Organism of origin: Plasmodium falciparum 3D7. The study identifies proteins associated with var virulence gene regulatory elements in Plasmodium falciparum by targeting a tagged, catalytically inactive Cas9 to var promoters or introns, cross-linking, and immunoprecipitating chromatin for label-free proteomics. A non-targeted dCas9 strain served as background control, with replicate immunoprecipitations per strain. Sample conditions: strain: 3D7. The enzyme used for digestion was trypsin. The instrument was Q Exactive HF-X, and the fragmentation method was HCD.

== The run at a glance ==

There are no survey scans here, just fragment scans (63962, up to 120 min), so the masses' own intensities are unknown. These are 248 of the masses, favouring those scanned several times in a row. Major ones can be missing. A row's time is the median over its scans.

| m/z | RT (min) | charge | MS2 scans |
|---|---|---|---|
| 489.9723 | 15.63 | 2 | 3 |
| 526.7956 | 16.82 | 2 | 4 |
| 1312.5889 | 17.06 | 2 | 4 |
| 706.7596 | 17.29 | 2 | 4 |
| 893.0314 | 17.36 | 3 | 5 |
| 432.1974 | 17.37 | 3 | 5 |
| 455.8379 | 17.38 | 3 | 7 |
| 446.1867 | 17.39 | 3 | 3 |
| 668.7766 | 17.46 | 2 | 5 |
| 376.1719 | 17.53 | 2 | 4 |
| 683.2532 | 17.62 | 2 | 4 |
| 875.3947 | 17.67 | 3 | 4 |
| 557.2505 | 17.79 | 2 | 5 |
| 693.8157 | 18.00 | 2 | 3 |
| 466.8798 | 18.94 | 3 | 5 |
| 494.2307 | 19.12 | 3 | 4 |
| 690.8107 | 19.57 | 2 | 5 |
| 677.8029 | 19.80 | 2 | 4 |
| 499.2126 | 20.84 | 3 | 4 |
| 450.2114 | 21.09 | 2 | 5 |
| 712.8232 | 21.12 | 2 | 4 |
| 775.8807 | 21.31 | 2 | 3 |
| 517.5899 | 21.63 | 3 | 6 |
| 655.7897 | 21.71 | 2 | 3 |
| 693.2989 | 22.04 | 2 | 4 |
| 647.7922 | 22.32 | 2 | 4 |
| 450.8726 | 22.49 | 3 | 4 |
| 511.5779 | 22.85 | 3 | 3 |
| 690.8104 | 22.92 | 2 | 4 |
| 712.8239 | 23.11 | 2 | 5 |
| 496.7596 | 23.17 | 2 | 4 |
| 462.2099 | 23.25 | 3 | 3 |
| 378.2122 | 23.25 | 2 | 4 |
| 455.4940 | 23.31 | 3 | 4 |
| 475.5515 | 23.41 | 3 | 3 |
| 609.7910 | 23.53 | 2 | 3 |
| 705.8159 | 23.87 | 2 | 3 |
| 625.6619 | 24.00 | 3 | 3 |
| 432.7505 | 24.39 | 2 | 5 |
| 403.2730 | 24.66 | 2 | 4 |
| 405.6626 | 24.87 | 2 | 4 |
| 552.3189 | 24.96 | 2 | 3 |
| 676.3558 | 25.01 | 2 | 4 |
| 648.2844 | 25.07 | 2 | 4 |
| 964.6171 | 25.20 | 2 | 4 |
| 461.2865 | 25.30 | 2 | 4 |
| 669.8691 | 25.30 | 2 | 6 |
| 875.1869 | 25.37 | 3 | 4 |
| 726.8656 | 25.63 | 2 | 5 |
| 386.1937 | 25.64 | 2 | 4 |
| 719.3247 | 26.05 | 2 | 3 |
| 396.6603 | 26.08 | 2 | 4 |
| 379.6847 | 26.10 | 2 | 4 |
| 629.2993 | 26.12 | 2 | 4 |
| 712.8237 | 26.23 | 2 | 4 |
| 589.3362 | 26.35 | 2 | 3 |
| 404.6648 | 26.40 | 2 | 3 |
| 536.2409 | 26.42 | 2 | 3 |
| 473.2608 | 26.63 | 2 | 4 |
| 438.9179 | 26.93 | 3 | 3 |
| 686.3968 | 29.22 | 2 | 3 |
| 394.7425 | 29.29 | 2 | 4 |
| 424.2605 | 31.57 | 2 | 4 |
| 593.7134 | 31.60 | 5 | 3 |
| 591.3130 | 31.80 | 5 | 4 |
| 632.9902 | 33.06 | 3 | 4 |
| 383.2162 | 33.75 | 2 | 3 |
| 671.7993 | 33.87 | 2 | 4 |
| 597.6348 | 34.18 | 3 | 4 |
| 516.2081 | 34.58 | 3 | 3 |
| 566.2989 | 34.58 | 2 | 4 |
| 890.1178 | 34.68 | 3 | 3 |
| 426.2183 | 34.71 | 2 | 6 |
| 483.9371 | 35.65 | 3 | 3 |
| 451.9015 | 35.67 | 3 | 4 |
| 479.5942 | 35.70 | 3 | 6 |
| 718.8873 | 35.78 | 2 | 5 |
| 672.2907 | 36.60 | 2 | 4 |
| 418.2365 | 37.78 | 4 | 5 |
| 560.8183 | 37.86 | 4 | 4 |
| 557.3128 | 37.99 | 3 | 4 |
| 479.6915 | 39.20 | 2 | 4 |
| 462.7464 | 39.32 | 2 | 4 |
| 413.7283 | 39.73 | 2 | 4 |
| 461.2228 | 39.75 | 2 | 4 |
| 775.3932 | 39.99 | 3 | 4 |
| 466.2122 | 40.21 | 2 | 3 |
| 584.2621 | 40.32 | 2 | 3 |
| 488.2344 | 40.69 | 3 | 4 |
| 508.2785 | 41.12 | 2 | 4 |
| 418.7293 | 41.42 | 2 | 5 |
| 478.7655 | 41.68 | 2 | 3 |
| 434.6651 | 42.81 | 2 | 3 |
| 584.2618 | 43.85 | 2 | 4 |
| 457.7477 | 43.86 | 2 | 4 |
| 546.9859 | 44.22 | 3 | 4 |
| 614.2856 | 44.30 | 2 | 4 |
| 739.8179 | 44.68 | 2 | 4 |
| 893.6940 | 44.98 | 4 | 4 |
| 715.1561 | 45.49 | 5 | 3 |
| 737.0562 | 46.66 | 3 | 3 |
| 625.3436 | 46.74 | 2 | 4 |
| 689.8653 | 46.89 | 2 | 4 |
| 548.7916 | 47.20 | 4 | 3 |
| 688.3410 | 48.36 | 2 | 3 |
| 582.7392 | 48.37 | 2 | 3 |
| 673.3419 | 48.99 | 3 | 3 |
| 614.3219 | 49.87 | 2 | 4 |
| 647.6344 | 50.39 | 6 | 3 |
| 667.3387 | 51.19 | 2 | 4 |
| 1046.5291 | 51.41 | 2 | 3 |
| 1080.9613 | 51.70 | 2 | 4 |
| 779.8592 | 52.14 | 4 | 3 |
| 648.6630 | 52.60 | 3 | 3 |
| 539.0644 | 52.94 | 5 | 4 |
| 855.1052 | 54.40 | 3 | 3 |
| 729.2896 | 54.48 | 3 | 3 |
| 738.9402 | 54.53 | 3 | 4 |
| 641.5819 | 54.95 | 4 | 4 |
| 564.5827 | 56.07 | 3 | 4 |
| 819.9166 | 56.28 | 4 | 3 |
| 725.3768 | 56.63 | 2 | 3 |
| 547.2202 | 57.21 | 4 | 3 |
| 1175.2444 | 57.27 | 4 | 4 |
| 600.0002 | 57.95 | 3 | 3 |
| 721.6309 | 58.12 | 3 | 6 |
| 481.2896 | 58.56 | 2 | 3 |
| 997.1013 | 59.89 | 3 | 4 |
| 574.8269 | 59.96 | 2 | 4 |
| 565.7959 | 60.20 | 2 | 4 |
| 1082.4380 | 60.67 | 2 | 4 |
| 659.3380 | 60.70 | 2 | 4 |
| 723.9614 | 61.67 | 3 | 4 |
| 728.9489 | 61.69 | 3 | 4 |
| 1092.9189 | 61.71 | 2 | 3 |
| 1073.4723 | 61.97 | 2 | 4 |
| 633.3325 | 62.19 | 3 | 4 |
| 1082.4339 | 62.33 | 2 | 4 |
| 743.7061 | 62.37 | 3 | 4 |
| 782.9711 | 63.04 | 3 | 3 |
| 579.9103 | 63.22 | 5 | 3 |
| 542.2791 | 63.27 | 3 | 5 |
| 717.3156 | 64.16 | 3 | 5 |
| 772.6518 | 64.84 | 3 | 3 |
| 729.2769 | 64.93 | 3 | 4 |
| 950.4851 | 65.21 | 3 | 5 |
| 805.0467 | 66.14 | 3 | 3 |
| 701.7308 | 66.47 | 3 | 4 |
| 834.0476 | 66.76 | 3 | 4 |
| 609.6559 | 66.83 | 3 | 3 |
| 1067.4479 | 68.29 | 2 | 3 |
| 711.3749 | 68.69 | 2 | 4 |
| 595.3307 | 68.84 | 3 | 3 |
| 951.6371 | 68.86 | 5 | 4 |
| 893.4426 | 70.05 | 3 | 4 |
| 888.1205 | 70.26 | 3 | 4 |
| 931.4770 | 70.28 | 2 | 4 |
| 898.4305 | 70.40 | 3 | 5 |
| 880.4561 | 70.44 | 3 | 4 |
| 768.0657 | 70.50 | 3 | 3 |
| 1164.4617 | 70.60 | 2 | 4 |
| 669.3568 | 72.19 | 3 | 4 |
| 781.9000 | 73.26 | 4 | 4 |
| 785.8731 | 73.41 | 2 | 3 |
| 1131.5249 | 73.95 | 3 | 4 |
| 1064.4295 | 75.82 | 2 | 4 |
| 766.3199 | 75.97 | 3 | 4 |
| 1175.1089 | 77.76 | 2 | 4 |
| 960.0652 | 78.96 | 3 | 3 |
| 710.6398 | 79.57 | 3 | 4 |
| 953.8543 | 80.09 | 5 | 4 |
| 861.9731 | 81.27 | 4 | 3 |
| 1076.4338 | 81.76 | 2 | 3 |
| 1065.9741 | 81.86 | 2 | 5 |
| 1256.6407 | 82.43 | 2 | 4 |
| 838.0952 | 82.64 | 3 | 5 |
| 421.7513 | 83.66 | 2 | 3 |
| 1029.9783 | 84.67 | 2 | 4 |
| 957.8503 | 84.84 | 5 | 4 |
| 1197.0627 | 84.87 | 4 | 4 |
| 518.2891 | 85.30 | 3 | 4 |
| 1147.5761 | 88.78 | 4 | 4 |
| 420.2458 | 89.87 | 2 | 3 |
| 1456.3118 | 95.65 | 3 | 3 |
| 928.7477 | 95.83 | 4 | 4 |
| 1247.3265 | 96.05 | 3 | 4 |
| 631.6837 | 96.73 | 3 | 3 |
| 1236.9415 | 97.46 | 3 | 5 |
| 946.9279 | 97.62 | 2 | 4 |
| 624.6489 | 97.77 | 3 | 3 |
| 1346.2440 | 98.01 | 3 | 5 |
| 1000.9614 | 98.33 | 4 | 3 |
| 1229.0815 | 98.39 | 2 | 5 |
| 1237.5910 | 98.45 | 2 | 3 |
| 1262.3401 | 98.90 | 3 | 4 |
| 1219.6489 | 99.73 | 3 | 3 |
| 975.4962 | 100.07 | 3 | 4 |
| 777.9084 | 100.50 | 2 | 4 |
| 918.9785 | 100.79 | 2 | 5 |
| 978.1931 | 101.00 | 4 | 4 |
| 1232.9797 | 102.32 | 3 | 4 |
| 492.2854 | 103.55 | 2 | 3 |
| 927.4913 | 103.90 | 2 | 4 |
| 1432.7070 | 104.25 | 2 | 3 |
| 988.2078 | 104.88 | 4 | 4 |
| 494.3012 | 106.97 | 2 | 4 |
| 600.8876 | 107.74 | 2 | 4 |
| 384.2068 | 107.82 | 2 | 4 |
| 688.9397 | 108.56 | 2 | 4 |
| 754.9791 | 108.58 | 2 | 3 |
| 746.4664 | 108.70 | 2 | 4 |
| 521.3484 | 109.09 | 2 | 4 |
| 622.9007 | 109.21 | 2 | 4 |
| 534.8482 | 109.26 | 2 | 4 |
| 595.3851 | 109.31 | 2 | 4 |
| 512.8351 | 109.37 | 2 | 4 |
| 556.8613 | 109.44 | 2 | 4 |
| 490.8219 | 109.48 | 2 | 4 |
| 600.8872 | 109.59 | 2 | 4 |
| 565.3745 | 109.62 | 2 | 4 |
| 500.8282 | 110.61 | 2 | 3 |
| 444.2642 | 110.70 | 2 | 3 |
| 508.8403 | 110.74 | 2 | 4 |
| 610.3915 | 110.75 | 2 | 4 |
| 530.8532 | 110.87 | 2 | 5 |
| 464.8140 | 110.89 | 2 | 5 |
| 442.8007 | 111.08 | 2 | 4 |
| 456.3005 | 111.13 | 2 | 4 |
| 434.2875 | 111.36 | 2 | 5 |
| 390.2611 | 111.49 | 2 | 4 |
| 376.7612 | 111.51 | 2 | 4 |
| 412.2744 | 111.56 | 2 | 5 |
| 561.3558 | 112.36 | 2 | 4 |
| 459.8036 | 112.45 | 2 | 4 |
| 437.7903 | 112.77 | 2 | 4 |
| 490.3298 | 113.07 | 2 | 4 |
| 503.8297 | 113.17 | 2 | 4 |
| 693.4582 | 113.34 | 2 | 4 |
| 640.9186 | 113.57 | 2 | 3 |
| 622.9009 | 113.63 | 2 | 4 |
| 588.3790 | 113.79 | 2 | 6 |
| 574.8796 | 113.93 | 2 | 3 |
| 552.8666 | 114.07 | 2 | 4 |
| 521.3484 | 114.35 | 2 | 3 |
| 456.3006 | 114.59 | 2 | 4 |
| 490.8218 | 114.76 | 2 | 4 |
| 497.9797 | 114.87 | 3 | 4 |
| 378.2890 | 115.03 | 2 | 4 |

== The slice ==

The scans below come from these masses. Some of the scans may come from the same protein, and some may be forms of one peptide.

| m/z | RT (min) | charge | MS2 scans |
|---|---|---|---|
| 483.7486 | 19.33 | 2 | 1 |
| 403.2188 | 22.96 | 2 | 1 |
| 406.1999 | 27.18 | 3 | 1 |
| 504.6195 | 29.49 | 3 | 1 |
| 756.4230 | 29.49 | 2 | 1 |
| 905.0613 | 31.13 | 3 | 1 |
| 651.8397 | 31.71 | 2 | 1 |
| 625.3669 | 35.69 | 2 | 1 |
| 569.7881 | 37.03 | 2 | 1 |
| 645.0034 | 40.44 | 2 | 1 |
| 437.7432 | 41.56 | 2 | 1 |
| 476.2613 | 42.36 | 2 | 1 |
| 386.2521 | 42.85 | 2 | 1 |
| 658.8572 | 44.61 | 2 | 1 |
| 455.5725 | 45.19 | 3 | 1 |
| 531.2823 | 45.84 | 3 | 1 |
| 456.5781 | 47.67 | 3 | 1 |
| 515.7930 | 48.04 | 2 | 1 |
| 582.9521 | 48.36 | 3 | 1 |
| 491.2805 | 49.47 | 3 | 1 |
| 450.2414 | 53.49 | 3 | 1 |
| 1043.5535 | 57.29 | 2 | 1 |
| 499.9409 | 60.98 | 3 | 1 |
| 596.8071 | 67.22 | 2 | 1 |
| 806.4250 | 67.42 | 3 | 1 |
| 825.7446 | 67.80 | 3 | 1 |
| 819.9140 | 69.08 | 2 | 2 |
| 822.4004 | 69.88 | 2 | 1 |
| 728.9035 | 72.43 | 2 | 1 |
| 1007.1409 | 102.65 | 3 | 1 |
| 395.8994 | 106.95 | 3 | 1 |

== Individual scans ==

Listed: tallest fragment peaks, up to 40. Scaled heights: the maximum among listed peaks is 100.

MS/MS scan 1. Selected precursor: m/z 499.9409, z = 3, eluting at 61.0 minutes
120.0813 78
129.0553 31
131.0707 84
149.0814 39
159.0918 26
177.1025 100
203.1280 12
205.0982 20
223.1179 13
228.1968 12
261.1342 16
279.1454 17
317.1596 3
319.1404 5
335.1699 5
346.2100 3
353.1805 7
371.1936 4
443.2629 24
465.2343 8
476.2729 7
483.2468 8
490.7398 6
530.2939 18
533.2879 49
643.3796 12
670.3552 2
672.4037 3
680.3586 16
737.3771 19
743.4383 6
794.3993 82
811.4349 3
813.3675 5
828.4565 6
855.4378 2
Fragment matches:
| m/z | ion |
|---|---|
| 346.2100 | y3 +AQK |
| 443.2629 | y4 +P |
| 530.2939 | y5 +S |
| 643.3796 | y6 +L |
| 828.4565 | y8 +GQ |
| 670.3552 | b6 |
| 855.4378 | b8 +GQ |
| 811.4349 | y8-17 |
| 159.0918 | imm. W |
Suggested sequence: LIGEAWGQLSPAQK
P(correct): 0.90
Source protein: High mobility group protein B2 (PF3D7_0817900, Q8IB14)
Likely co-fragmented peptide: GFGGFGGMLR [z=2] - b2 205.0982, b4 319.1404, y5 533.2879, y6 680.3586, y7 737.3771, y8 794.3993

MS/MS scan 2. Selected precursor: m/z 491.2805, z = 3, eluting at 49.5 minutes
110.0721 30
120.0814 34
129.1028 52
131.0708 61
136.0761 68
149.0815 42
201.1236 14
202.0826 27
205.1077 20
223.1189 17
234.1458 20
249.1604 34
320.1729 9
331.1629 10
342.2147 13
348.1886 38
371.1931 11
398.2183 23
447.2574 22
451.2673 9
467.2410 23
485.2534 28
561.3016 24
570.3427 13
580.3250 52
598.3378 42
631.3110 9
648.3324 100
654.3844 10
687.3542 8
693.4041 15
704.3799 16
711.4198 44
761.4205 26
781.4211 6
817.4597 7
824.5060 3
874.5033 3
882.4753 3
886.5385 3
Fragment matches:
| m/z | ion |
|---|---|
| 234.1458 | y2 +SK |
| 348.1886 | y3 +N |
| 447.2574 | y4 +V |
| 561.3016 | y5 +N |
| 648.3324 | y6 +S |
| 761.4205 | y7 +I |
| 874.5033 | y8 +I |
| 398.2183 | b3 +FLH |
| 485.2534 | b4 +S |
| 598.3378 | b5 +I |
| 711.4198 | b6 +I |
| 824.5060 | b7 +I |
| 129.1028 | y1-18 |
| 331.1629 | y3-17 |
| 631.3110 | y6-17 |
| 467.2410 | b4-18 |
| 580.3250 | b5-18 |
| 693.4041 | b6-18 |
| 570.3427 | a5 |
| 201.1236 | int(SI) |
| 202.0826 | int(SN) |
| 451.2673 | int(LHSI) |
| 110.0721 | imm. H |
| 120.0814 | imm. F |
Suggested sequence: FLHSIIISNVNSK
P(correct): 0.99
Source protein: RNA-binding protein, putative (PF3D7_0929200, C0H570)

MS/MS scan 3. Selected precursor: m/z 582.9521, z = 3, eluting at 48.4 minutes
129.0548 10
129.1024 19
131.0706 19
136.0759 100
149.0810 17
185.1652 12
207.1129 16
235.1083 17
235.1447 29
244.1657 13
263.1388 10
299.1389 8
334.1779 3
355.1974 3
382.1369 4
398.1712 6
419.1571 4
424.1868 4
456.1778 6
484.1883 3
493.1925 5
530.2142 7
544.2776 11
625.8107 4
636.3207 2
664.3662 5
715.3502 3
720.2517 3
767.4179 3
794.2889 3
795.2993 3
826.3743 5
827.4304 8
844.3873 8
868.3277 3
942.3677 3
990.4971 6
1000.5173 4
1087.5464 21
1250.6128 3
Fragment matches:
| m/z | ion |
|---|---|
| 244.1657 | y2 +PK |
| 664.3662 | y5 +YKE |
| 827.4304 | y6 +Y |
| 990.4971 | y7 +Y |
| 1087.5464 | y8 +P |
| 544.2776 | y8^2 |
| 1250.6128 | y9 +Y |
| 625.8107 | y9^2 |
| 263.1388 | b2 +VY |
| 334.1779 | b3 +A |
| 129.1024 | y1-18 |
| 355.1974 | y3-18 |
| 235.1447 | a2 |
| 207.1129 | int(YA-28) |
| 235.1083 | int(YA) |
| 398.1712 | int(YAY) |
| 424.1868 | int(YYP) |
| 715.3502 | int(PYYYK) |
| 844.3873 | int(PYYYKE) |
| 136.0759 | imm. Y |
Suggested sequence: VYAYYPYYYKEPK
P(correct): 0.99
Source protein: Rhoptry protein, putative (PF3D7_0721400, Q8IBN7)

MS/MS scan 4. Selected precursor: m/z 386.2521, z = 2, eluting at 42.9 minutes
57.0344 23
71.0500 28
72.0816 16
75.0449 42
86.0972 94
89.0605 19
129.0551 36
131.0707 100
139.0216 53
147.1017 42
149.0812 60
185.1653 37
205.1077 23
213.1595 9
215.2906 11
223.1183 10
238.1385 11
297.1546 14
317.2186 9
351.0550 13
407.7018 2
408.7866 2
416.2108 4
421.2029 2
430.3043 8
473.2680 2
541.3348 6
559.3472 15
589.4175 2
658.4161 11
Fragment matches:
| m/z | ion |
|---|---|
| 317.2186 | y3 +GLK |
| 430.3043 | y4 +I |
| 559.3472 | y5 +E |
| 658.4161 | y6 +V |
| 213.1595 | b2 +IV |
| 541.3348 | y5-18 |
| 185.1653 | a2 |
| 72.0816 | imm. V |
| 86.0972 | imm. L/I |
Suggested sequence: IVEIGLK
P(correct): 0.80
Source protein: Glideosome-associated connector (PF3D7_1361800, A0A5K1K8J3), if the peptide is right

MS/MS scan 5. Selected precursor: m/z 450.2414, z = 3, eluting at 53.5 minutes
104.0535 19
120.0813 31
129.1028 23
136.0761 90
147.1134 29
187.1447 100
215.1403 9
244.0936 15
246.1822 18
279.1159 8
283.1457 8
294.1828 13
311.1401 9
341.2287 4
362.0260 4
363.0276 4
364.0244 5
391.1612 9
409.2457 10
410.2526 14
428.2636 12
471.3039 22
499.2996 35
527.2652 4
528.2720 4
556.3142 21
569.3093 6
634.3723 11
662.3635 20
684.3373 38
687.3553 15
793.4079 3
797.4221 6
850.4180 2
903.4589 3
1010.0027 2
Fragment matches:
| m/z | ion |
|---|---|
| 147.1134 | y1 +K |
| 246.1822 | y2 +V |
| 409.2457 | y3 +Y |
| 556.3142 | y4 +F |
| 687.3553 | y5 +M |
| 850.4180 | y6 +Y |
| 341.2287 | b3 +RAL |
| 428.2636 | b4 +S |
| 499.2996 | b5 +A |
| 662.3635 | b6 +Y |
| 793.4079 | b7 +M |
| 129.1028 | y1-18 |
| 410.2526 | b4-18 |
| 471.3039 | a5 |
| 634.3723 | a6 |
| 279.1159 | int(MF) |
| 283.1457 | int(FY-28) |
| 311.1401 | int(FY) |
| 104.0535 | imm. M |
| 120.0813 | imm. F |
| 136.0761 | imm. Y |
Suggested sequence: RALSAYMFYVK
P(correct): 0.99
Source protein: High mobility group protein B2 (PF3D7_0817900, Q8IB14)

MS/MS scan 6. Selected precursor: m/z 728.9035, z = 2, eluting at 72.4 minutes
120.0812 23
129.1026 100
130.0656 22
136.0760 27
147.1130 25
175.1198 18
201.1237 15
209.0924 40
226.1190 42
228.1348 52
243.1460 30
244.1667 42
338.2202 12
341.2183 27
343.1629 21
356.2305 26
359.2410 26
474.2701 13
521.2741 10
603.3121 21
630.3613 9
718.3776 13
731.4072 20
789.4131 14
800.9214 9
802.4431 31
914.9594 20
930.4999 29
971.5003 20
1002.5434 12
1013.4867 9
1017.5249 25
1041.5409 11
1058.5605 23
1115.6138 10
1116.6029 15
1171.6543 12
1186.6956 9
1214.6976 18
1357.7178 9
Fragment matches:
| m/z | ion |
|---|---|
| 147.1130 | y1 +K |
| 718.3776 | y7 |
| 789.4131 | y8 +A |
| 1017.5249 | y10 +DL |
| 1116.6029 | y11 +V |
| 228.1348 | b2 +LN |
| 341.2183 | b3 +L |
| 129.1026 | y1-18 |
Suggested sequence: LNLVDLAGSENALK
P(correct): 0.90
Source protein: Kinesin-5 (PF3D7_0317500, O77382)
Likely co-fragmented peptide: NKLNDLEDALQQAKEDLAR [z=3] - y1 175.1198, b2 243.1460, b3 356.2305, y3 359.2410, y4 474.2701, y5 603.3121, y6 731.4072, y7 802.4431, y8 930.4999, b9 1013.4867, y9 1058.5605, y10 1171.6543, y12 1357.7178

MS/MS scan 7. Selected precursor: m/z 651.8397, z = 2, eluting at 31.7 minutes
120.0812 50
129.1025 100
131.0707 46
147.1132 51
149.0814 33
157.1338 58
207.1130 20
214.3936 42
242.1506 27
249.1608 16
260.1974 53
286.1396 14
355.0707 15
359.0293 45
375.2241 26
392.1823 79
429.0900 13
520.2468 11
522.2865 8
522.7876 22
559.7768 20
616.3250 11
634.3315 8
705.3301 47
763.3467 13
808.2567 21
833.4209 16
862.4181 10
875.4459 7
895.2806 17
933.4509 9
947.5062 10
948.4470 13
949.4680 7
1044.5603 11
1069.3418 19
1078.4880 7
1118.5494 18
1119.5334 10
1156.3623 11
Fragment matches:
| m/z | ion |
|---|---|
| 147.1132 | y1 +K |
| 705.3301 | y6 |
| 833.4209 | y7 +K |
| 948.4470 | y8 +D |
| 1118.5494 | y10 +GL |
| 559.7768 | y10^2 |
| 616.3250 | y11^2 +L |
| 242.1506 | b3 +ALG |
| 129.1025 | y1-18 |
| 157.1338 | a2 |
| 286.1396 | int(GLD) |
Suggested sequence: ALGLDKPMTNDK
P(correct): 0.99
Source protein: Rhoptry protein, putative (PF3D7_0721400, Q8IBN7)

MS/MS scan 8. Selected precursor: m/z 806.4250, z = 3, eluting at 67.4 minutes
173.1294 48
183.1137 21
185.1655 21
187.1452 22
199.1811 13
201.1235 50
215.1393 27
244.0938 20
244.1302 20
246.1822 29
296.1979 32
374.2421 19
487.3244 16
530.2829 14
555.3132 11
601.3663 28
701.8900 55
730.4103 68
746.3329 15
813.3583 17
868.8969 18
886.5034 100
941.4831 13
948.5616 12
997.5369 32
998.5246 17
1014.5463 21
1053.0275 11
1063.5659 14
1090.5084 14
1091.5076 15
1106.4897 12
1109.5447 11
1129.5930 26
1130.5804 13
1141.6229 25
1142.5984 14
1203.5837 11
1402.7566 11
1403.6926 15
Fragment matches:
| m/z | ion |
|---|---|
| 246.1822 | y2 +VK |
| 374.2421 | y3 +Q |
| 487.3244 | y4 +L |
| 601.3663 | y5 +N |
| 730.4103 | y6 +E |
| 886.5034 | y8 +GV |
| 1014.5463 | y9 +Q |
| 1129.5930 | y10 +D |
| 201.1235 | b2 +VT |
| 530.2829 | b5 +LTD |
| 1141.6229 | b11 |
| 1403.6926 | b13 +FD |
| 997.5369 | y9-17 |
| 183.1137 | b2-18 |
| 296.1979 | b3-18 |
| 173.1294 | a2 |
| 187.1452 | int(TL-28) |
| 215.1393 | int(TL) |
| 244.0938 | int(DQ) |
| 244.1302 | int(DK) |
Suggested sequence: VTLTDKPLGTDFDQGVENLQVK
P(correct): 0.99
Source protein: choline-phosphate cytidylyltransferase (PF3D7_1316600, Q8IEE9)

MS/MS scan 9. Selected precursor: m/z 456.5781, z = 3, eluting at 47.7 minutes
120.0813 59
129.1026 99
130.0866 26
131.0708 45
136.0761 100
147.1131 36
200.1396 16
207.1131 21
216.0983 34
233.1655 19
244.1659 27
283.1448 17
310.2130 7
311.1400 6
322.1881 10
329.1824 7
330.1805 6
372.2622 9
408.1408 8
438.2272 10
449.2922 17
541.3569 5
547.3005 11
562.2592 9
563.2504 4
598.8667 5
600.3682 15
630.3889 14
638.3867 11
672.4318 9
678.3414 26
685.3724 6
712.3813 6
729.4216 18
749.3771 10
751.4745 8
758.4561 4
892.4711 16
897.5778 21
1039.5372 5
Fragment matches:
| m/z | ion |
|---|---|
| 147.1131 | y1 +K |
| 244.1659 | y2 +P |
| 372.2622 | y3 +K |
| 600.3682 | y5 +DI |
| 729.4216 | y6 +E |
| 892.4711 | y7 +Y |
| 1039.5372 | y8 +F |
| 216.0983 | b2 +TN |
| 329.1824 | b3 +L |
| 129.1026 | y1-18 |
| 130.0866 | y1-17 |
| 712.3813 | y6-17 |
| 438.2272 | y7-17^2 |
| 283.1448 | int(FY-28) |
| 311.1400 | int(FY) |
| 408.1408 | int(YED) |
| 120.0813 | imm. F |
| 136.0761 | imm. Y |
Suggested sequence: TNLFYEDIKPK
P(correct): 0.99
Source protein: RNA-splicing ligase RtcB homolog (RTCB, Q8IIU6)

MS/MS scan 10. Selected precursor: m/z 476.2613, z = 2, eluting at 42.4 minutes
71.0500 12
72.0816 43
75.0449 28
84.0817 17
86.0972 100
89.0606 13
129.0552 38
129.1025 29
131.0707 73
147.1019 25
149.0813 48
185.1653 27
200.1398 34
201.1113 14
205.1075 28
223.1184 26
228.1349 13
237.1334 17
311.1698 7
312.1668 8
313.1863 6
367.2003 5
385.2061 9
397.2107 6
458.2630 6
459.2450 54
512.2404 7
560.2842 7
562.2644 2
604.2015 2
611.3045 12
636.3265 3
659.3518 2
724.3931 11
Fragment matches:
| m/z | ion |
|---|---|
| 397.2107 | y3 +SYK |
| 512.2404 | y4 +D |
| 611.3045 | y5 +V |
| 724.3931 | y6 +I |
| 228.1349 | b2 +NL |
| 129.1025 | y1-18 |
| 200.1398 | a2 |
| 72.0816 | imm. V |
| 84.0817 | imm. K-17 |
| 86.0972 | imm. L/I |
Suggested sequence: NLIVDSYK
P(correct): 0.80
Source protein: histone deacetylase (PF3D7_1008000, Q8IJW3), if the peptide is right

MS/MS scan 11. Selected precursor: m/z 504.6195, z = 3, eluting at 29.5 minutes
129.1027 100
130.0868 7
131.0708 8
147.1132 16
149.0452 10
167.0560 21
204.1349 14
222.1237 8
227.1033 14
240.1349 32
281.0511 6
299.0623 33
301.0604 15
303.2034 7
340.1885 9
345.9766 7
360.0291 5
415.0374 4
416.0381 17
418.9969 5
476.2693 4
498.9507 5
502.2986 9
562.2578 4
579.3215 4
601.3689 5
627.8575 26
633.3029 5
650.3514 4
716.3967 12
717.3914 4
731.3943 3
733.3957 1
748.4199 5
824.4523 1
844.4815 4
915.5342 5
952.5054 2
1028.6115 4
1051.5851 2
Fragment matches:
| m/z | ion |
|---|---|
| 147.1132 | y1 +K |
| 204.1349 | y2 +G |
| 303.2034 | y3 +V |
| 502.2986 | y5 +AQ |
| 601.3689 | y6 +V |
| 716.3967 | y7 +D |
| 915.5342 | y9 +AK |
| 1028.6115 | y10 +L |
| 627.8575 | y12^2 +PE |
| 129.1027 | y1-18 |
| 130.0868 | y1-17 |
| 240.1349 | b2-18 |
| 650.3514 | b6-18 |
| 340.1885 | int(PEL) |
Suggested sequence: EKPELAKDVAQVGK
P(correct): 0.99
Source protein: High mobility group protein B2 (PF3D7_0817900, Q8IB14)

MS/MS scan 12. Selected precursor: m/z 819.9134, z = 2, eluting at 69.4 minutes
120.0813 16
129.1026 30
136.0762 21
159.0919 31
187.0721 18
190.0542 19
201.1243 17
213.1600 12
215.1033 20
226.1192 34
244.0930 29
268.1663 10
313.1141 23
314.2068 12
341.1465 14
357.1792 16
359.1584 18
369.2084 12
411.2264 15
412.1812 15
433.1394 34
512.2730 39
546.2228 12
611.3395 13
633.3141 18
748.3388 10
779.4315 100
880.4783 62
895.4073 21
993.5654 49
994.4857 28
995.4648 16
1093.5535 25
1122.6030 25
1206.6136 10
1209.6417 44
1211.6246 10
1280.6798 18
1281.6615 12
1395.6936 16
Fragment matches: none made
Suggested sequence: not identified

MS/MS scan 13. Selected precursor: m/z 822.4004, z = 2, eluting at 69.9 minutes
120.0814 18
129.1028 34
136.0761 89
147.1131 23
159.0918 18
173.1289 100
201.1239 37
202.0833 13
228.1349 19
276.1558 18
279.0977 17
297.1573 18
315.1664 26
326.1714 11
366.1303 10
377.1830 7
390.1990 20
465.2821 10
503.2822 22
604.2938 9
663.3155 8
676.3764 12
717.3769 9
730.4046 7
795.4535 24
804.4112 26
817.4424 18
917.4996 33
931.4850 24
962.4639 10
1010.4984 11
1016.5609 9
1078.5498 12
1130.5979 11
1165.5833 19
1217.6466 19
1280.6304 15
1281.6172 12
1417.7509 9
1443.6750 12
Fragment matches:
| m/z | ion |
|---|---|
| 147.1131 | y1 +K |
| 276.1558 | y2 +E |
| 390.1990 | y3 +N |
| 503.2822 | y4 +L |
| 730.4046 | y6 +NI |
| 817.4424 | y7 +S |
| 931.4850 | y8 +N |
| 1078.5498 | y9 +F |
| 1165.5833 | y10 +S |
| 1443.6750 | y12 +YD |
| 201.1239 | b2 +SI |
| 129.1028 | y1-18 |
| 173.1289 | a2 |
| 202.0833 | int(NS) |
| 279.0977 | int(YD) |
| 366.1303 | int(YDS) |
| 120.0814 | imm. F |
| 136.0761 | imm. Y |
Suggested sequence: SIYDSFNSNILNEK
P(correct): 0.99
Source protein: Leucine-rich repeat protein (PF3D7_0612200, C6KSW6)
Likely co-fragmented peptide: INSLSNVLSLNDVEK [z=2] - b2 228.1349, b3 315.1664, y5 604.2938, y6 717.3769, y7 804.4112, y8 917.4996, y9 1016.5609, y11 1217.6466, y13 1417.7509

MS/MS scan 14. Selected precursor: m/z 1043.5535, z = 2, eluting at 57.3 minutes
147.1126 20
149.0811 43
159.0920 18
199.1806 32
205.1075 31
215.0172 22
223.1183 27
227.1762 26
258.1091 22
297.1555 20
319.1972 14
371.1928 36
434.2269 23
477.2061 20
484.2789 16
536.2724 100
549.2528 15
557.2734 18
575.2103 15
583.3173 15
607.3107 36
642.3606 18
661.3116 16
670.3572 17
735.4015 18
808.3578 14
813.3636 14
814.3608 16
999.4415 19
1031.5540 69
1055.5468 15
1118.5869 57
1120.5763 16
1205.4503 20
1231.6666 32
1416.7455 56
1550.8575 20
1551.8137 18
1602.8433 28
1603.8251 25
Relative to scan 1, this peptide measures about 588.29 Da heavier. The peaks in common include scan 1's b6. Shifted by that mass: that scan's y4 to 1031.5540 (y9 here), y5 to 1118.5869 (y10 here), y6 to 1231.6666 (y11 here), y8 to 1416.7455 (y13 here).
Fragment matches:
| m/z | ion |
|---|---|
| 147.1126 | y1 +K |
| 536.2724 | y4 +PYE |
| 607.3107 | y5 +A |
| 735.4015 | y6 +K |
| 1031.5540 | y9 +PAQ |
| 1118.5869 | y10 +S |
| 1231.6666 | y11 +L |
| 1416.7455 | y13 +GQ |
| 1602.8433 | y14 +W |
| 227.1762 | b2 +LI |
| 484.2789 | b5 +GEA |
| 670.3572 | b6 +W |
| 1055.5468 | b10 |
| 1550.8575 | b15 |
| 199.1806 | a2 |
| 642.3606 | a6 |
| 258.1091 | int(GEA) |
| 297.1555 | int(PAQ) |
| 371.1928 | int(IGEA) |
| 159.0920 | imm. W |
Suggested sequence: LIGEAWGQLSPAQKAPYEK
P(correct): 0.99
Source protein: High mobility group protein B2 (PF3D7_0817900, Q8IB14)

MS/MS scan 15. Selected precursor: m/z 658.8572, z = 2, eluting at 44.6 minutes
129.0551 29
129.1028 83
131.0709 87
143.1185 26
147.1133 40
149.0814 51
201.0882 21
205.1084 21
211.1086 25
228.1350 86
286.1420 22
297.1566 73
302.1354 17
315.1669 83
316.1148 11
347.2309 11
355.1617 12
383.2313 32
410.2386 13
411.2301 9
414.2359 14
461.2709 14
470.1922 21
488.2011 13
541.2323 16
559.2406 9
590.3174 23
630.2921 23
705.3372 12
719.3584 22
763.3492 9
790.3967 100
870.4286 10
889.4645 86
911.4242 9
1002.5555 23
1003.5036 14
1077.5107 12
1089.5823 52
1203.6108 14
Fragment matches:
| m/z | ion |
|---|---|
| 147.1133 | y1 +K |
| 347.2309 | y3 +LS |
| 461.2709 | y4 +N |
| 590.3174 | y5 +E |
| 719.3584 | y6 +E |
| 790.3967 | y7 +A |
| 889.4645 | y8 +V |
| 1002.5555 | y9 +L |
| 1089.5823 | y10 +S |
| 228.1350 | b2 +IN |
| 315.1669 | b3 +S |
| 129.1028 | y1-18 |
| 211.1086 | b2-17 |
| 297.1566 | b3-18 |
| 410.2386 | b4-18 |
| 201.0882 | int(AE) |
| 414.2359 | int(NSLV) |
Suggested sequence: INSLVAEENLSK
P(correct): 0.99
Source protein: Glideosome-associated connector (PF3D7_1361800, A0A5K1K8J3)

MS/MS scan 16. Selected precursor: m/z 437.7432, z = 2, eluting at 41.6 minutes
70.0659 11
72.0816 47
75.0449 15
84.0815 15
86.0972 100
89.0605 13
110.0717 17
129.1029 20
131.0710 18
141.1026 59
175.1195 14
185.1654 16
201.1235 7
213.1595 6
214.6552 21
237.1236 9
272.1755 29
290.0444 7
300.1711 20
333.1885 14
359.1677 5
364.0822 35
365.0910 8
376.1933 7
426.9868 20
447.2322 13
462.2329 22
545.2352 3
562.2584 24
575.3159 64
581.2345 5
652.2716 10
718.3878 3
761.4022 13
Fragment matches:
| m/z | ion |
|---|---|
| 175.1195 | y1 +R |
| 333.1885 | y3 +SA |
| 462.2329 | y4 +E |
| 575.3159 | y5 +I |
| 761.4022 | y6 +W |
| 300.1711 | b2 +IW |
| 272.1755 | a2 |
| 86.0972 | imm. L/I |
Suggested sequence: IWIESAR
P(correct): 0.98
Source protein: Glideosome-associated connector (PF3D7_1361800, A0A5K1K8J3)

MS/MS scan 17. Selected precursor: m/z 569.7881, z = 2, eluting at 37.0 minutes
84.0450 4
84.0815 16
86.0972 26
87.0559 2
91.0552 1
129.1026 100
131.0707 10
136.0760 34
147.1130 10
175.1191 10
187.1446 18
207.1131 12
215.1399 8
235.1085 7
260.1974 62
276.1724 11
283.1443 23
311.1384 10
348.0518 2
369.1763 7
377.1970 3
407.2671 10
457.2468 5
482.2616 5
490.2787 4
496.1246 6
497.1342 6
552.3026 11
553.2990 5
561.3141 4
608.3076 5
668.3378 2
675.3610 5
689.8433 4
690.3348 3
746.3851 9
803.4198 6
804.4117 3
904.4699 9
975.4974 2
Fragment matches:
| m/z | ion |
|---|---|
| 175.1191 | y1 +R |
| 377.1970 | y3 +MA |
| 490.2787 | y4 +I |
| 561.3141 | y5 +A |
| 675.3610 | y6 +N |
| 746.3851 | y7 +A |
| 803.4198 | y8 +G |
| 904.4699 | y9 +T |
| 975.4974 | y10 +A |
| 235.1085 | b2 +YA |
| 207.1131 | a2 |
| 86.0972 | imm. L/I |
| 87.0559 | imm. N |
| 136.0760 | imm. Y |
Suggested sequence: YATGANAIMAR
P(correct): 0.99
Source protein: Splicing factor 1 (PF3D7_1321700, Q8IE99)

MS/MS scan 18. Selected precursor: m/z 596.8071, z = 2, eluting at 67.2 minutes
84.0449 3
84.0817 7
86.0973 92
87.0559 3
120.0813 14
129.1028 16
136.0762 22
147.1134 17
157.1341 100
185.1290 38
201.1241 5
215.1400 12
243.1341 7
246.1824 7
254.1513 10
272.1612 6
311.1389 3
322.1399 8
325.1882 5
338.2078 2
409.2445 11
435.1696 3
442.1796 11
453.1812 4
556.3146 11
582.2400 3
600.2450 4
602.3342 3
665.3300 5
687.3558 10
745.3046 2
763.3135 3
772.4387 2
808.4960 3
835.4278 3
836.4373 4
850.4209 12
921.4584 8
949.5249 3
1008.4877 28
Against scan 5, this peptide measures about 156.10 Da lighter. Recurring here: that scan's y1, y2, y3, y4, y5 and y6. Shifted by that mass: scan 5's b3 to 185.1290 (b2 here), b4 to 272.1612 (b3 here).
Fragment matches:
| m/z | ion |
|---|---|
| 147.1134 | y1 +K |
| 246.1824 | y2 +V |
| 409.2445 | y3 +Y |
| 556.3146 | y4 +F |
| 687.3558 | y5 +M |
| 850.4209 | y6 +Y |
| 921.4584 | y7 +A |
| 1008.4877 | y8 +S |
| 185.1290 | b2 +AL |
| 272.1612 | b3 +S |
| 129.1028 | y1-18 |
| 254.1513 | b3-18 |
| 325.1882 | b4-18 |
| 157.1341 | a2 |
| 201.1241 | int(LS) |
| 311.1389 | int(FY) |
| 322.1399 | int(SAY) |
| 442.1796 | int(YMF) |
| 453.1812 | int(SAYM) |
| 84.0817 | imm. K-17 |
| 86.0973 | imm. L/I |
| 120.0813 | imm. F |
| 136.0762 | imm. Y |
Suggested sequence: ALSAYMFYVK
P(correct): 0.99
Source protein: High mobility group protein B2 (PF3D7_0817900, Q8IB14)

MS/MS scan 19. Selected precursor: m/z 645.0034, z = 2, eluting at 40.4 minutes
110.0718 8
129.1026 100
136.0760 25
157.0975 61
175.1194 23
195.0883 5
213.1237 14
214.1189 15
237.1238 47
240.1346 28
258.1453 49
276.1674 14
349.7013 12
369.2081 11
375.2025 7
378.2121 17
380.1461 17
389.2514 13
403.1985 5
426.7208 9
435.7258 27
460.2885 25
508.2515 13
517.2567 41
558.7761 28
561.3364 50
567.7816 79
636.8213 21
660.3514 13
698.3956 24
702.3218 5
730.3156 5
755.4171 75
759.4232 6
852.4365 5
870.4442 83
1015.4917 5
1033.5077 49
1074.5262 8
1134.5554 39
Fragment matches: none made
Suggested sequence: no reliable match

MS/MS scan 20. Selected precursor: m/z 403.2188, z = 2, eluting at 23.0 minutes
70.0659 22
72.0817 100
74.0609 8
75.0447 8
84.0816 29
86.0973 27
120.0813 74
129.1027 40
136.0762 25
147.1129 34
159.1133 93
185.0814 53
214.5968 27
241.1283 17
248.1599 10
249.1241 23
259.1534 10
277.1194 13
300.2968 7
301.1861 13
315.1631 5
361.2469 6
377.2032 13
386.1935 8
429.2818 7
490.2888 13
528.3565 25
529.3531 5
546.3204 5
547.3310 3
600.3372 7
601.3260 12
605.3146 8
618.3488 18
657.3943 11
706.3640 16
Fragment matches:
| m/z | ion |
|---|---|
| 147.1129 | y1 +K |
| 248.1599 | y2 +T |
| 361.2469 | y3 +L |
| 490.2888 | y4 +E |
| 605.3146 | y5 +D |
| 706.3640 | y6 +T |
| 129.1027 | y1-18 |
| 72.0817 | imm. V |
| 74.0609 | imm. T |
| 84.0816 | imm. K-17 |
| 86.0973 | imm. L/I |
Suggested sequence: VTDELTK
P(correct): 0.99
Source protein: choline-phosphate cytidylyltransferase (PF3D7_1316600, Q8IEE9)

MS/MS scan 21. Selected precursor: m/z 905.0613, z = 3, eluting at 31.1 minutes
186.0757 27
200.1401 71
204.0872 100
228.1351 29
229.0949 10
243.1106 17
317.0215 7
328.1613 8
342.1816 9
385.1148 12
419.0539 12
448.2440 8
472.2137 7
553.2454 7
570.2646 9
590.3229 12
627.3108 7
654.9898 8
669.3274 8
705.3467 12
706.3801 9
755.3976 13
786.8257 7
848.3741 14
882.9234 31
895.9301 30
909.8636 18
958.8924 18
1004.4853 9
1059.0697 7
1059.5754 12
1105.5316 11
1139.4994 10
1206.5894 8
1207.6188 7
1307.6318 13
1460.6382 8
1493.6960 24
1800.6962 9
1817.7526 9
Fragment matches:
| m/z | ion |
|---|---|
| 848.3741 | y7 |
| 786.8257 | y13^2 |
| 1817.7526 | y15 +MN |
| 958.8924 | y16^2 +V |
| 228.1351 | b2 +NI |
| 342.1816 | b3 +N |
| 472.2137 | y4-17 |
| 1800.6962 | y15-17 |
| 200.1401 | a2 |
| 328.1613 | int(NNV) |
Suggested sequence: NINQNNVVMNNNNNMHNNMNNNK
P(correct): 0.90
Source protein: RNA-binding protein, putative (PF3D7_0929200, C0H570)

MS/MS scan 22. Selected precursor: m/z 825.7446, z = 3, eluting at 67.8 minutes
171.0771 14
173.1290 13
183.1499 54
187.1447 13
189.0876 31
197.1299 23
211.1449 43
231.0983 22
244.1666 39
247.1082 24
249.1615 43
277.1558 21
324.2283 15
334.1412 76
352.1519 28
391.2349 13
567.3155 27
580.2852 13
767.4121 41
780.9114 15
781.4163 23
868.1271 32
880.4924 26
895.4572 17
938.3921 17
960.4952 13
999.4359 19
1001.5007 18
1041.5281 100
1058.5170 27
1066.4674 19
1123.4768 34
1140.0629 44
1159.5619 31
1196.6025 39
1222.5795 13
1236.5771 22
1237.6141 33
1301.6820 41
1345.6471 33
Fragment matches:
| m/z | ion |
|---|---|
| 244.1666 | y2 +PK |
| 391.2349 | y3 +F |
| 767.4121 | y7 |
| 880.4924 | y8 +I |
| 580.2852 | b5 |
| 938.3921 | b8 +DNE |
| 1066.4674 | b10 +AG |
| 1123.4768 | b11 +G |
| 1236.5771 | b12 +I |
| 1159.5619 | y22-18^2 |
Suggested sequence: HTNVQDNEAGGITQQIGATFFPK at M+2
P(correct): 0.90
Source protein: Eukaryotic translation initiation factor 5B (PF3D7_0607000, C6KSR8)

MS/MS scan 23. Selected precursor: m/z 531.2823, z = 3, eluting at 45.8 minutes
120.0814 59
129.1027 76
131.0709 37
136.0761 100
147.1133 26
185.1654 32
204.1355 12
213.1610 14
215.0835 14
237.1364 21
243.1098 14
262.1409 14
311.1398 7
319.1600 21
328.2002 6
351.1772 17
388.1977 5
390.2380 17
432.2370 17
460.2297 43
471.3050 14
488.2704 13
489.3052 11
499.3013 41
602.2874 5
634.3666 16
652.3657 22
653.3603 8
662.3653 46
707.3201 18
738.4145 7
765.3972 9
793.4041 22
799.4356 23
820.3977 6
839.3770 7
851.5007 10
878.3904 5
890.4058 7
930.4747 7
Against scan 5, the neutral mass is about 243.12 Da heavier. Shared peaks include scan 5's b5, b6, b7 and y1. Moved by the same mass: that scan's y2 to 489.3052 (y4 here), y3 to 652.3657 (y5 here), y4 to 799.4356 (y6 here), y5 to 930.4747 (y7 here).
Fragment matches:
| m/z | ion |
|---|---|
| 147.1133 | y1 +K |
| 262.1409 | y2 +D |
| 390.2380 | y3 +K |
| 489.3052 | y4 +V |
| 652.3657 | y5 +Y |
| 799.4356 | y6 +F |
| 930.4747 | y7 +M |
| 499.3013 | b5 |
| 662.3653 | b6 +Y |
| 793.4041 | b7 +M |
| 129.1027 | y1-18 |
| 388.1977 | b7-18^2 |
| 471.3050 | a5 |
| 634.3666 | a6 |
| 311.1398 | int(FY) |
| 120.0814 | imm. F |
| 136.0761 | imm. Y |
Suggested sequence: RALSAYMFYVKDK
P(correct): 0.99
Source protein: High mobility group protein B2 (PF3D7_0817900, Q8IB14)

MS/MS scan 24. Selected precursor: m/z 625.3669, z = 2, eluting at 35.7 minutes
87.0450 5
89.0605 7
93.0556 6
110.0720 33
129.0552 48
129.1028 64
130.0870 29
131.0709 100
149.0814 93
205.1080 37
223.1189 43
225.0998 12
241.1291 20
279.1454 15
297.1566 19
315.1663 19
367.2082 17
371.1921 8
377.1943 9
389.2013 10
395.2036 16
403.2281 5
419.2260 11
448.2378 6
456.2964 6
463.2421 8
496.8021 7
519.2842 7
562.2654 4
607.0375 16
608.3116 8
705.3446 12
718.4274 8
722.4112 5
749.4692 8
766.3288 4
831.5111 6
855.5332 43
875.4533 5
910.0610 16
Fragment matches:
| m/z | ion |
|---|---|
| 419.2260 | y4 |
| 855.5332 | y8 |
| 496.8021 | y9^2 +H |
| 395.2036 | b4 |
| 718.4274 | b7 +PIL |
| 831.5111 | b8 +I |
| 129.1028 | y1-18 |
| 130.0870 | y1-17 |
| 315.1663 | y3-17 |
| 377.1943 | b4-18 |
| 367.2082 | a4 |
| 110.0720 | imm. H |
Suggested sequence: GLSHPILISANK
P(correct): 0.90
Source protein: Glideosome-associated connector (PF3D7_1361800, A0A5K1K8J3)

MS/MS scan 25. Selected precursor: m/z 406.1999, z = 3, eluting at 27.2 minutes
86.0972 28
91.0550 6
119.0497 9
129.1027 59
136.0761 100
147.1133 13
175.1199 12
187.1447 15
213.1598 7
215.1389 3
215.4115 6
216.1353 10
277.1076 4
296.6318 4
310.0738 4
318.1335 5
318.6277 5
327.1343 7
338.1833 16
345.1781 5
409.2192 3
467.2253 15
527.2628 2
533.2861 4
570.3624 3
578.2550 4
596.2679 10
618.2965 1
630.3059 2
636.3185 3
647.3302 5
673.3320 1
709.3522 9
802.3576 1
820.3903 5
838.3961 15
Fragment matches:
| m/z | ion |
|---|---|
| 175.1199 | y1 +R |
| 338.1833 | y2 +Y |
| 467.2253 | y3 +E |
| 596.2679 | y4 +E |
| 709.3522 | y5 +I |
| 838.3961 | y6 +E |
| 527.2628 | y8^2 +SK |
| 578.2550 | y4-18 |
| 820.3903 | y6-18 |
| 216.1353 | int(SK) |
| 345.1781 | int(SKE) |
| 86.0972 | imm. L/I |
| 136.0761 | imm. Y |
Suggested sequence: YSKEIEEYR
P(correct): 0.99
Source protein: High mobility group protein B2 (PF3D7_0817900, Q8IB14)

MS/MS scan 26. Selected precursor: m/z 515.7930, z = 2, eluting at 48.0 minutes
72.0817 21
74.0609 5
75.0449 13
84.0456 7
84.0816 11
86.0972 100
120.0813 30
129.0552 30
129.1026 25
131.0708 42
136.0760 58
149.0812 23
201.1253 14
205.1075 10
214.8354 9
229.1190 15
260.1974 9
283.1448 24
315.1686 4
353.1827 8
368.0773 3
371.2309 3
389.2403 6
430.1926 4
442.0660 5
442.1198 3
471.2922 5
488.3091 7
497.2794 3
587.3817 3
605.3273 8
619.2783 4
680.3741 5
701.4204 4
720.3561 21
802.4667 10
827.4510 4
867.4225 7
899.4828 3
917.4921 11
Fragment matches:
| m/z | ion |
|---|---|
| 260.1974 | y2 +LK |
| 389.2403 | y3 +E |
| 488.3091 | y4 +V |
| 587.3817 | y5 +V |
| 701.4204 | y6 +N |
| 802.4667 | y7 +T |
| 917.4921 | y8 +D |
| 229.1190 | b2 +ID |
| 129.1026 | y1-18 |
| 371.2309 | y3-18 |
| 899.4828 | y8-18 |
| 201.1253 | a2 |
| 315.1686 | int(TNV) |
| 430.1926 | int(DTNV) |
| 72.0817 | imm. V |
| 74.0609 | imm. T |
| 84.0456 | imm. E-18 |
| 84.0816 | imm. K-17 |
| 86.0972 | imm. L/I |
Suggested sequence: IDTNVVELK
P(correct): 0.99
Source protein: HotDog ACOT-type domain-containing protein (PF3D7_0217900, O96259)

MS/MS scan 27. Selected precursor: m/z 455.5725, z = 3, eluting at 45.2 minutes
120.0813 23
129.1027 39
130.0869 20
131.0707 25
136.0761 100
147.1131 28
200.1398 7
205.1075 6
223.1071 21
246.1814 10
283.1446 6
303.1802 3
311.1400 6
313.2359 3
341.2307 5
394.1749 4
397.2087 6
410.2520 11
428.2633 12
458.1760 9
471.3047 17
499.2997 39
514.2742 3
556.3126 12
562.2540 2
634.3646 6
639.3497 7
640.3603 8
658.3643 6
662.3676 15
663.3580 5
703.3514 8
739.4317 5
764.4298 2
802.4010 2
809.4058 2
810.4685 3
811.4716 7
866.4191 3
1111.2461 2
Against scan 5, the neutral mass is about 15.99 Da heavier. Recurring here: scan 5's b3, b4, b5, b6, y1, y2 and y4. Moved by the same mass: scan 5's b7 to 809.4058, y5 to 703.3514, y6 to 866.4191.
Fragment matches:
| m/z | ion |
|---|---|
| 147.1131 | y1 +K |
| 246.1814 | y2 +V |
| 556.3126 | y4 +FY |
| 703.3514 | y5 +M[+15.9949] |
| 866.4191 | y6 +Y |
| 341.2307 | b3 +RAL |
| 428.2633 | b4 +S |
| 499.2997 | b5 +A |
| 662.3676 | b6 +Y |
| 809.4058 | b7 +M[+15.9949] |
| 129.1027 | y1-18 |
| 130.0869 | y1-17 |
| 639.3497 | y5-64 |
| 410.2520 | b4-18 |
| 313.2359 | a3 |
| 471.3047 | a5 |
| 283.1446 | int(FY-28) |
| 311.1400 | int(FY) |
| 458.1760 | int(YM[+15.9949]F) |
| 120.0813 | imm. F |
| 136.0761 | imm. Y |
Suggested sequence: RALSAYM[+15.9949]FYVK
P(correct): 0.99
Source protein: High mobility group protein B2 (PF3D7_0817900, Q8IB14)

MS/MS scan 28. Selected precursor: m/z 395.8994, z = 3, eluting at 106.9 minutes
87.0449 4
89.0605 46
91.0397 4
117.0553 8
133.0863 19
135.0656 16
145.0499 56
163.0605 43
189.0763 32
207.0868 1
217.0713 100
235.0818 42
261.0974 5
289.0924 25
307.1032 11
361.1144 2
Fragment matches: none made
Suggested sequence: no reliable match

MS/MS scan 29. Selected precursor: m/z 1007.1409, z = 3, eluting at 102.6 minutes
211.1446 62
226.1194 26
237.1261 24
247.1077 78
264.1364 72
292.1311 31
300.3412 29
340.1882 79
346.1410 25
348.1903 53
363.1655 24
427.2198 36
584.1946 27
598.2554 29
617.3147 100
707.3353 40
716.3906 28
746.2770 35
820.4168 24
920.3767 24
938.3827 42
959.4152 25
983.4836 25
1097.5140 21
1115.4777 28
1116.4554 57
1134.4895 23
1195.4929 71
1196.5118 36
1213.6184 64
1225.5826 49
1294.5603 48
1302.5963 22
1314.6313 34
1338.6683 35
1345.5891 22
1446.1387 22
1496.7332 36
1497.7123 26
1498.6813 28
Fragment matches:
| m/z | ion |
|---|---|
| 348.1903 | y3 +SNK |
| 707.3353 | y6 +DMI |
| 820.4168 | y7 +I |
| 983.4836 | y8 +Y |
| 1225.5826 | y10 +NQ |
| 1338.6683 | y11 +L |
| 1496.7332 | y13 +GT |
| 584.1946 | b5 |
| 938.3827 | b9 |
| 1195.4929 | b11 +WA |
| 598.2554 | b11^2 |
| 1294.5603 | b12 +V |
| 920.3767 | b9-18 |
Suggested sequence: HDSEDPLGSWAVASAGTLNQYIDMISNK
P(correct): 0.90
Source protein: Glideosome-associated connector (PF3D7_1361800, A0A5K1K8J3)

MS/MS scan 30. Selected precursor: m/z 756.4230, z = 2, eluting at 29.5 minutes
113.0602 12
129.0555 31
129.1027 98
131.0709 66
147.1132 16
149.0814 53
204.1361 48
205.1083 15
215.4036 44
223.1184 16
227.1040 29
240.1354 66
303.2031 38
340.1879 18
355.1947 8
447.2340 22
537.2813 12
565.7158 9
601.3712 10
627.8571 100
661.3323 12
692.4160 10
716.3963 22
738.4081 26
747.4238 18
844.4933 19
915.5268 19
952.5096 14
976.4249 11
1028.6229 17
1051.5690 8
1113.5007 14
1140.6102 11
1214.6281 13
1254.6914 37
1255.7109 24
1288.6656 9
Same neutral mass as scan 11, in a different charge state and at about the same time. The peaks in common include scan 11's y1, y2, y3, y6, y7, y9, y10 and y12^2.
Fragment matches:
| m/z | ion |
|---|---|
| 147.1132 | y1 +K |
| 204.1361 | y2 +G |
| 303.2031 | y3 +V |
| 601.3712 | y6 +VAQ |
| 716.3963 | y7 +D |
| 844.4933 | y8 +K |
| 915.5268 | y9 +A |
| 1028.6229 | y10 +L |
| 1254.6914 | y12 +PE |
| 627.8571 | y12^2 |
| 355.1947 | b3 +EKP |
| 129.1027 | y1-18 |
| 1140.6102 | y11-17 |
| 240.1354 | b2-18 |
| 447.2340 | b8-18^2 |
| 747.4238 | precursor-18^2 |
| 227.1040 | int(PE) |
| 340.1879 | int(PEL) |
Suggested sequence: EKPELAKDVAQVGK
P(correct): 0.99
Source protein: High mobility group protein B2 (PF3D7_0817900, Q8IB14)

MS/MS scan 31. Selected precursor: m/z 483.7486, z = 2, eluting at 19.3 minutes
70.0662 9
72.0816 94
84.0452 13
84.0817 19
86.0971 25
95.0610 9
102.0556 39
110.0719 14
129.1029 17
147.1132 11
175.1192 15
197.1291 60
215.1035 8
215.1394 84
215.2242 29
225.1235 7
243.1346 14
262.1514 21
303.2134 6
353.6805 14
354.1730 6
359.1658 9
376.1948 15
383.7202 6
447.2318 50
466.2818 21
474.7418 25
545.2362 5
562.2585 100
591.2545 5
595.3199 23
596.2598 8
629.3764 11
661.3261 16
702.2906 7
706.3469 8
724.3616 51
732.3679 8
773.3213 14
Fragment matches:
| m/z | ion |
|---|---|
| 147.1132 | y1 +K |
| 303.2134 | y2 +R |
| 466.2818 | y3 +Y |
| 595.3199 | y4 +E |
| 724.3616 | y5 +E |
| 243.1346 | b2 +EI |
| 129.1029 | y1-18 |
| 706.3469 | y5-18 |
| 353.6805 | y5-18^2 |
| 225.1235 | b2-18 |
| 102.0556 | a1 |
| 215.1394 | a2 |
| 474.7418 | precursor-18^2 |
| 84.0452 | imm. E-18 |
| 84.0817 | imm. K-17 |
| 86.0971 | imm. L/I |
Suggested sequence: EIEEYRK
P(correct): 0.98
Source protein: High mobility group protein B2 (PF3D7_0817900, Q8IB14)

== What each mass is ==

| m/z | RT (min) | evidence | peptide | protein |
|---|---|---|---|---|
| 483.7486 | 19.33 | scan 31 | EIEEYRK | High mobility group protein B2 (Q8IB14) |
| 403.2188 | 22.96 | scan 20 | VTDELTK | choline-phosphate cytidylyltransferase (Q8IEE9) |
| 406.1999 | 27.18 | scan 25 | YSKEIEEYR | High mobility group protein B2 (Q8IB14) |
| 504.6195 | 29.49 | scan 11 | EKPELAKDVAQVGK | High mobility group protein B2 (Q8IB14) |
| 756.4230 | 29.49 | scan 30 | EKPELAKDVAQVGK | High mobility group protein B2 (Q8IB14) |
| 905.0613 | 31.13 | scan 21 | NINQNNVVMNNNNNMHNNMNNNK | RNA-binding protein, putative (C0H570) |
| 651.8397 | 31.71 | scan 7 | ALGLDKPMTNDK | Rhoptry protein, putative (Q8IBN7) |
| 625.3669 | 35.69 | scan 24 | GLSHPILISANK | Glideosome-associated connector (A0A5K1K8J3) |
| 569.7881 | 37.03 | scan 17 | YATGANAIMAR | Splicing factor 1 (Q8IE99) |
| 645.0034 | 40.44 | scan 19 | unknown | - |
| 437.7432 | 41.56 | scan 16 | IWIESAR | Glideosome-associated connector (A0A5K1K8J3) |
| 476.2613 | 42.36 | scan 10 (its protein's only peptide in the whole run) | NLIVDSYK (uncertain) | histone deacetylase (Q8IJW3), if the peptide is right (rests on one peptide) |
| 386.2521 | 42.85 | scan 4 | IVEIGLK (uncertain) | Glideosome-associated connector (A0A5K1K8J3), if the peptide is right |
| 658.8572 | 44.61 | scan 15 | INSLVAEENLSK | Glideosome-associated connector (A0A5K1K8J3) |
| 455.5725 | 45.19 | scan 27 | RALSAYM[+15.9949]FYVK | High mobility group protein B2 (Q8IB14) |
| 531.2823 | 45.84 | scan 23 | RALSAYMFYVKDK | High mobility group protein B2 (Q8IB14) |
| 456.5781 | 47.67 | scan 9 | TNLFYEDIKPK | RTCB |
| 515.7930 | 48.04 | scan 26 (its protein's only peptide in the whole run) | IDTNVVELK | HotDog ACOT-type domain-containing protein (O96259) (rests on one peptide) |
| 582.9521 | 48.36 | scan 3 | VYAYYPYYYKEPK | Rhoptry protein, putative (Q8IBN7) |
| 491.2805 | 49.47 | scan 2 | FLHSIIISNVNSK | RNA-binding protein, putative (C0H570) |
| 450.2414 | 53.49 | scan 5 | RALSAYMFYVK | High mobility group protein B2 (Q8IB14) |
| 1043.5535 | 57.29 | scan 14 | LIGEAWGQLSPAQKAPYEK | High mobility group protein B2 (Q8IB14) |
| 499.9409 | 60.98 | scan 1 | LIGEAWGQLSPAQK | High mobility group protein B2 (Q8IB14) |
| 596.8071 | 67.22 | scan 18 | ALSAYMFYVK | High mobility group protein B2 (Q8IB14) |
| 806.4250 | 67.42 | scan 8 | VTLTDKPLGTDFDQGVENLQVK | choline-phosphate cytidylyltransferase (Q8IEE9) |
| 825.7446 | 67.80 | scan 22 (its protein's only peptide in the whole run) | HTNVQDNEAGGITQQIGATFFPK at M+2 | Eukaryotic translation initiation factor 5B (C6KSR8) (rests on one peptide) |
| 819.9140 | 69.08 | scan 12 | unknown | - |
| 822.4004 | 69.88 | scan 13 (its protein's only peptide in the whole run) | SIYDSFNSNILNEK | Leucine-rich repeat protein (C6KSW6) (rests on one peptide) |
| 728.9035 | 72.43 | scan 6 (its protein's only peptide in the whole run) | LNLVDLAGSENALK | Kinesin-5 (O77382) (rests on one peptide) |
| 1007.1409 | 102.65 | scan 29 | HDSEDPLGSWAVASAGTLNQYIDMISNK | Glideosome-associated connector (A0A5K1K8J3) |
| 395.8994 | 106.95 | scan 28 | unknown | - |

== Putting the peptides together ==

- Scans 1, 5, 11, 14, 18, 23, 25, 27, 30 and 31: 8 peptides of High mobility group protein B2 (PF3D7_0817900, Q8IB14). These scans cover residues 26-38, 45-77 and 86-95 of its 99 residues.
- Scans 2 and 21: 2 peptides of RNA-binding protein, putative (PF3D7_0929200, C0H570). These scans cover residues 44-56 and 126-148 of its 289 residues.
- Scans 3 and 7: 2 peptides of Rhoptry protein, putative (PF3D7_0721400, Q8IBN7). These scans cover residues 132-144 and 148-159 of its 214 residues.
- Scans 8 and 20: 2 peptides of choline-phosphate cytidylyltransferase (PF3D7_1316600, Q8IEE9). These scans cover residues 227-233 and 819-840 of its 896 residues.
- Scans 15, 16, 24 and 29: 4 peptides of Glideosome-associated connector (PF3D7_1361800, A0A5K1K8J3). These scans cover residues 624-630, 1291-1318, 1494-1505 and 2538-2549 of its 2605 residues. Scan 4 may belong here too.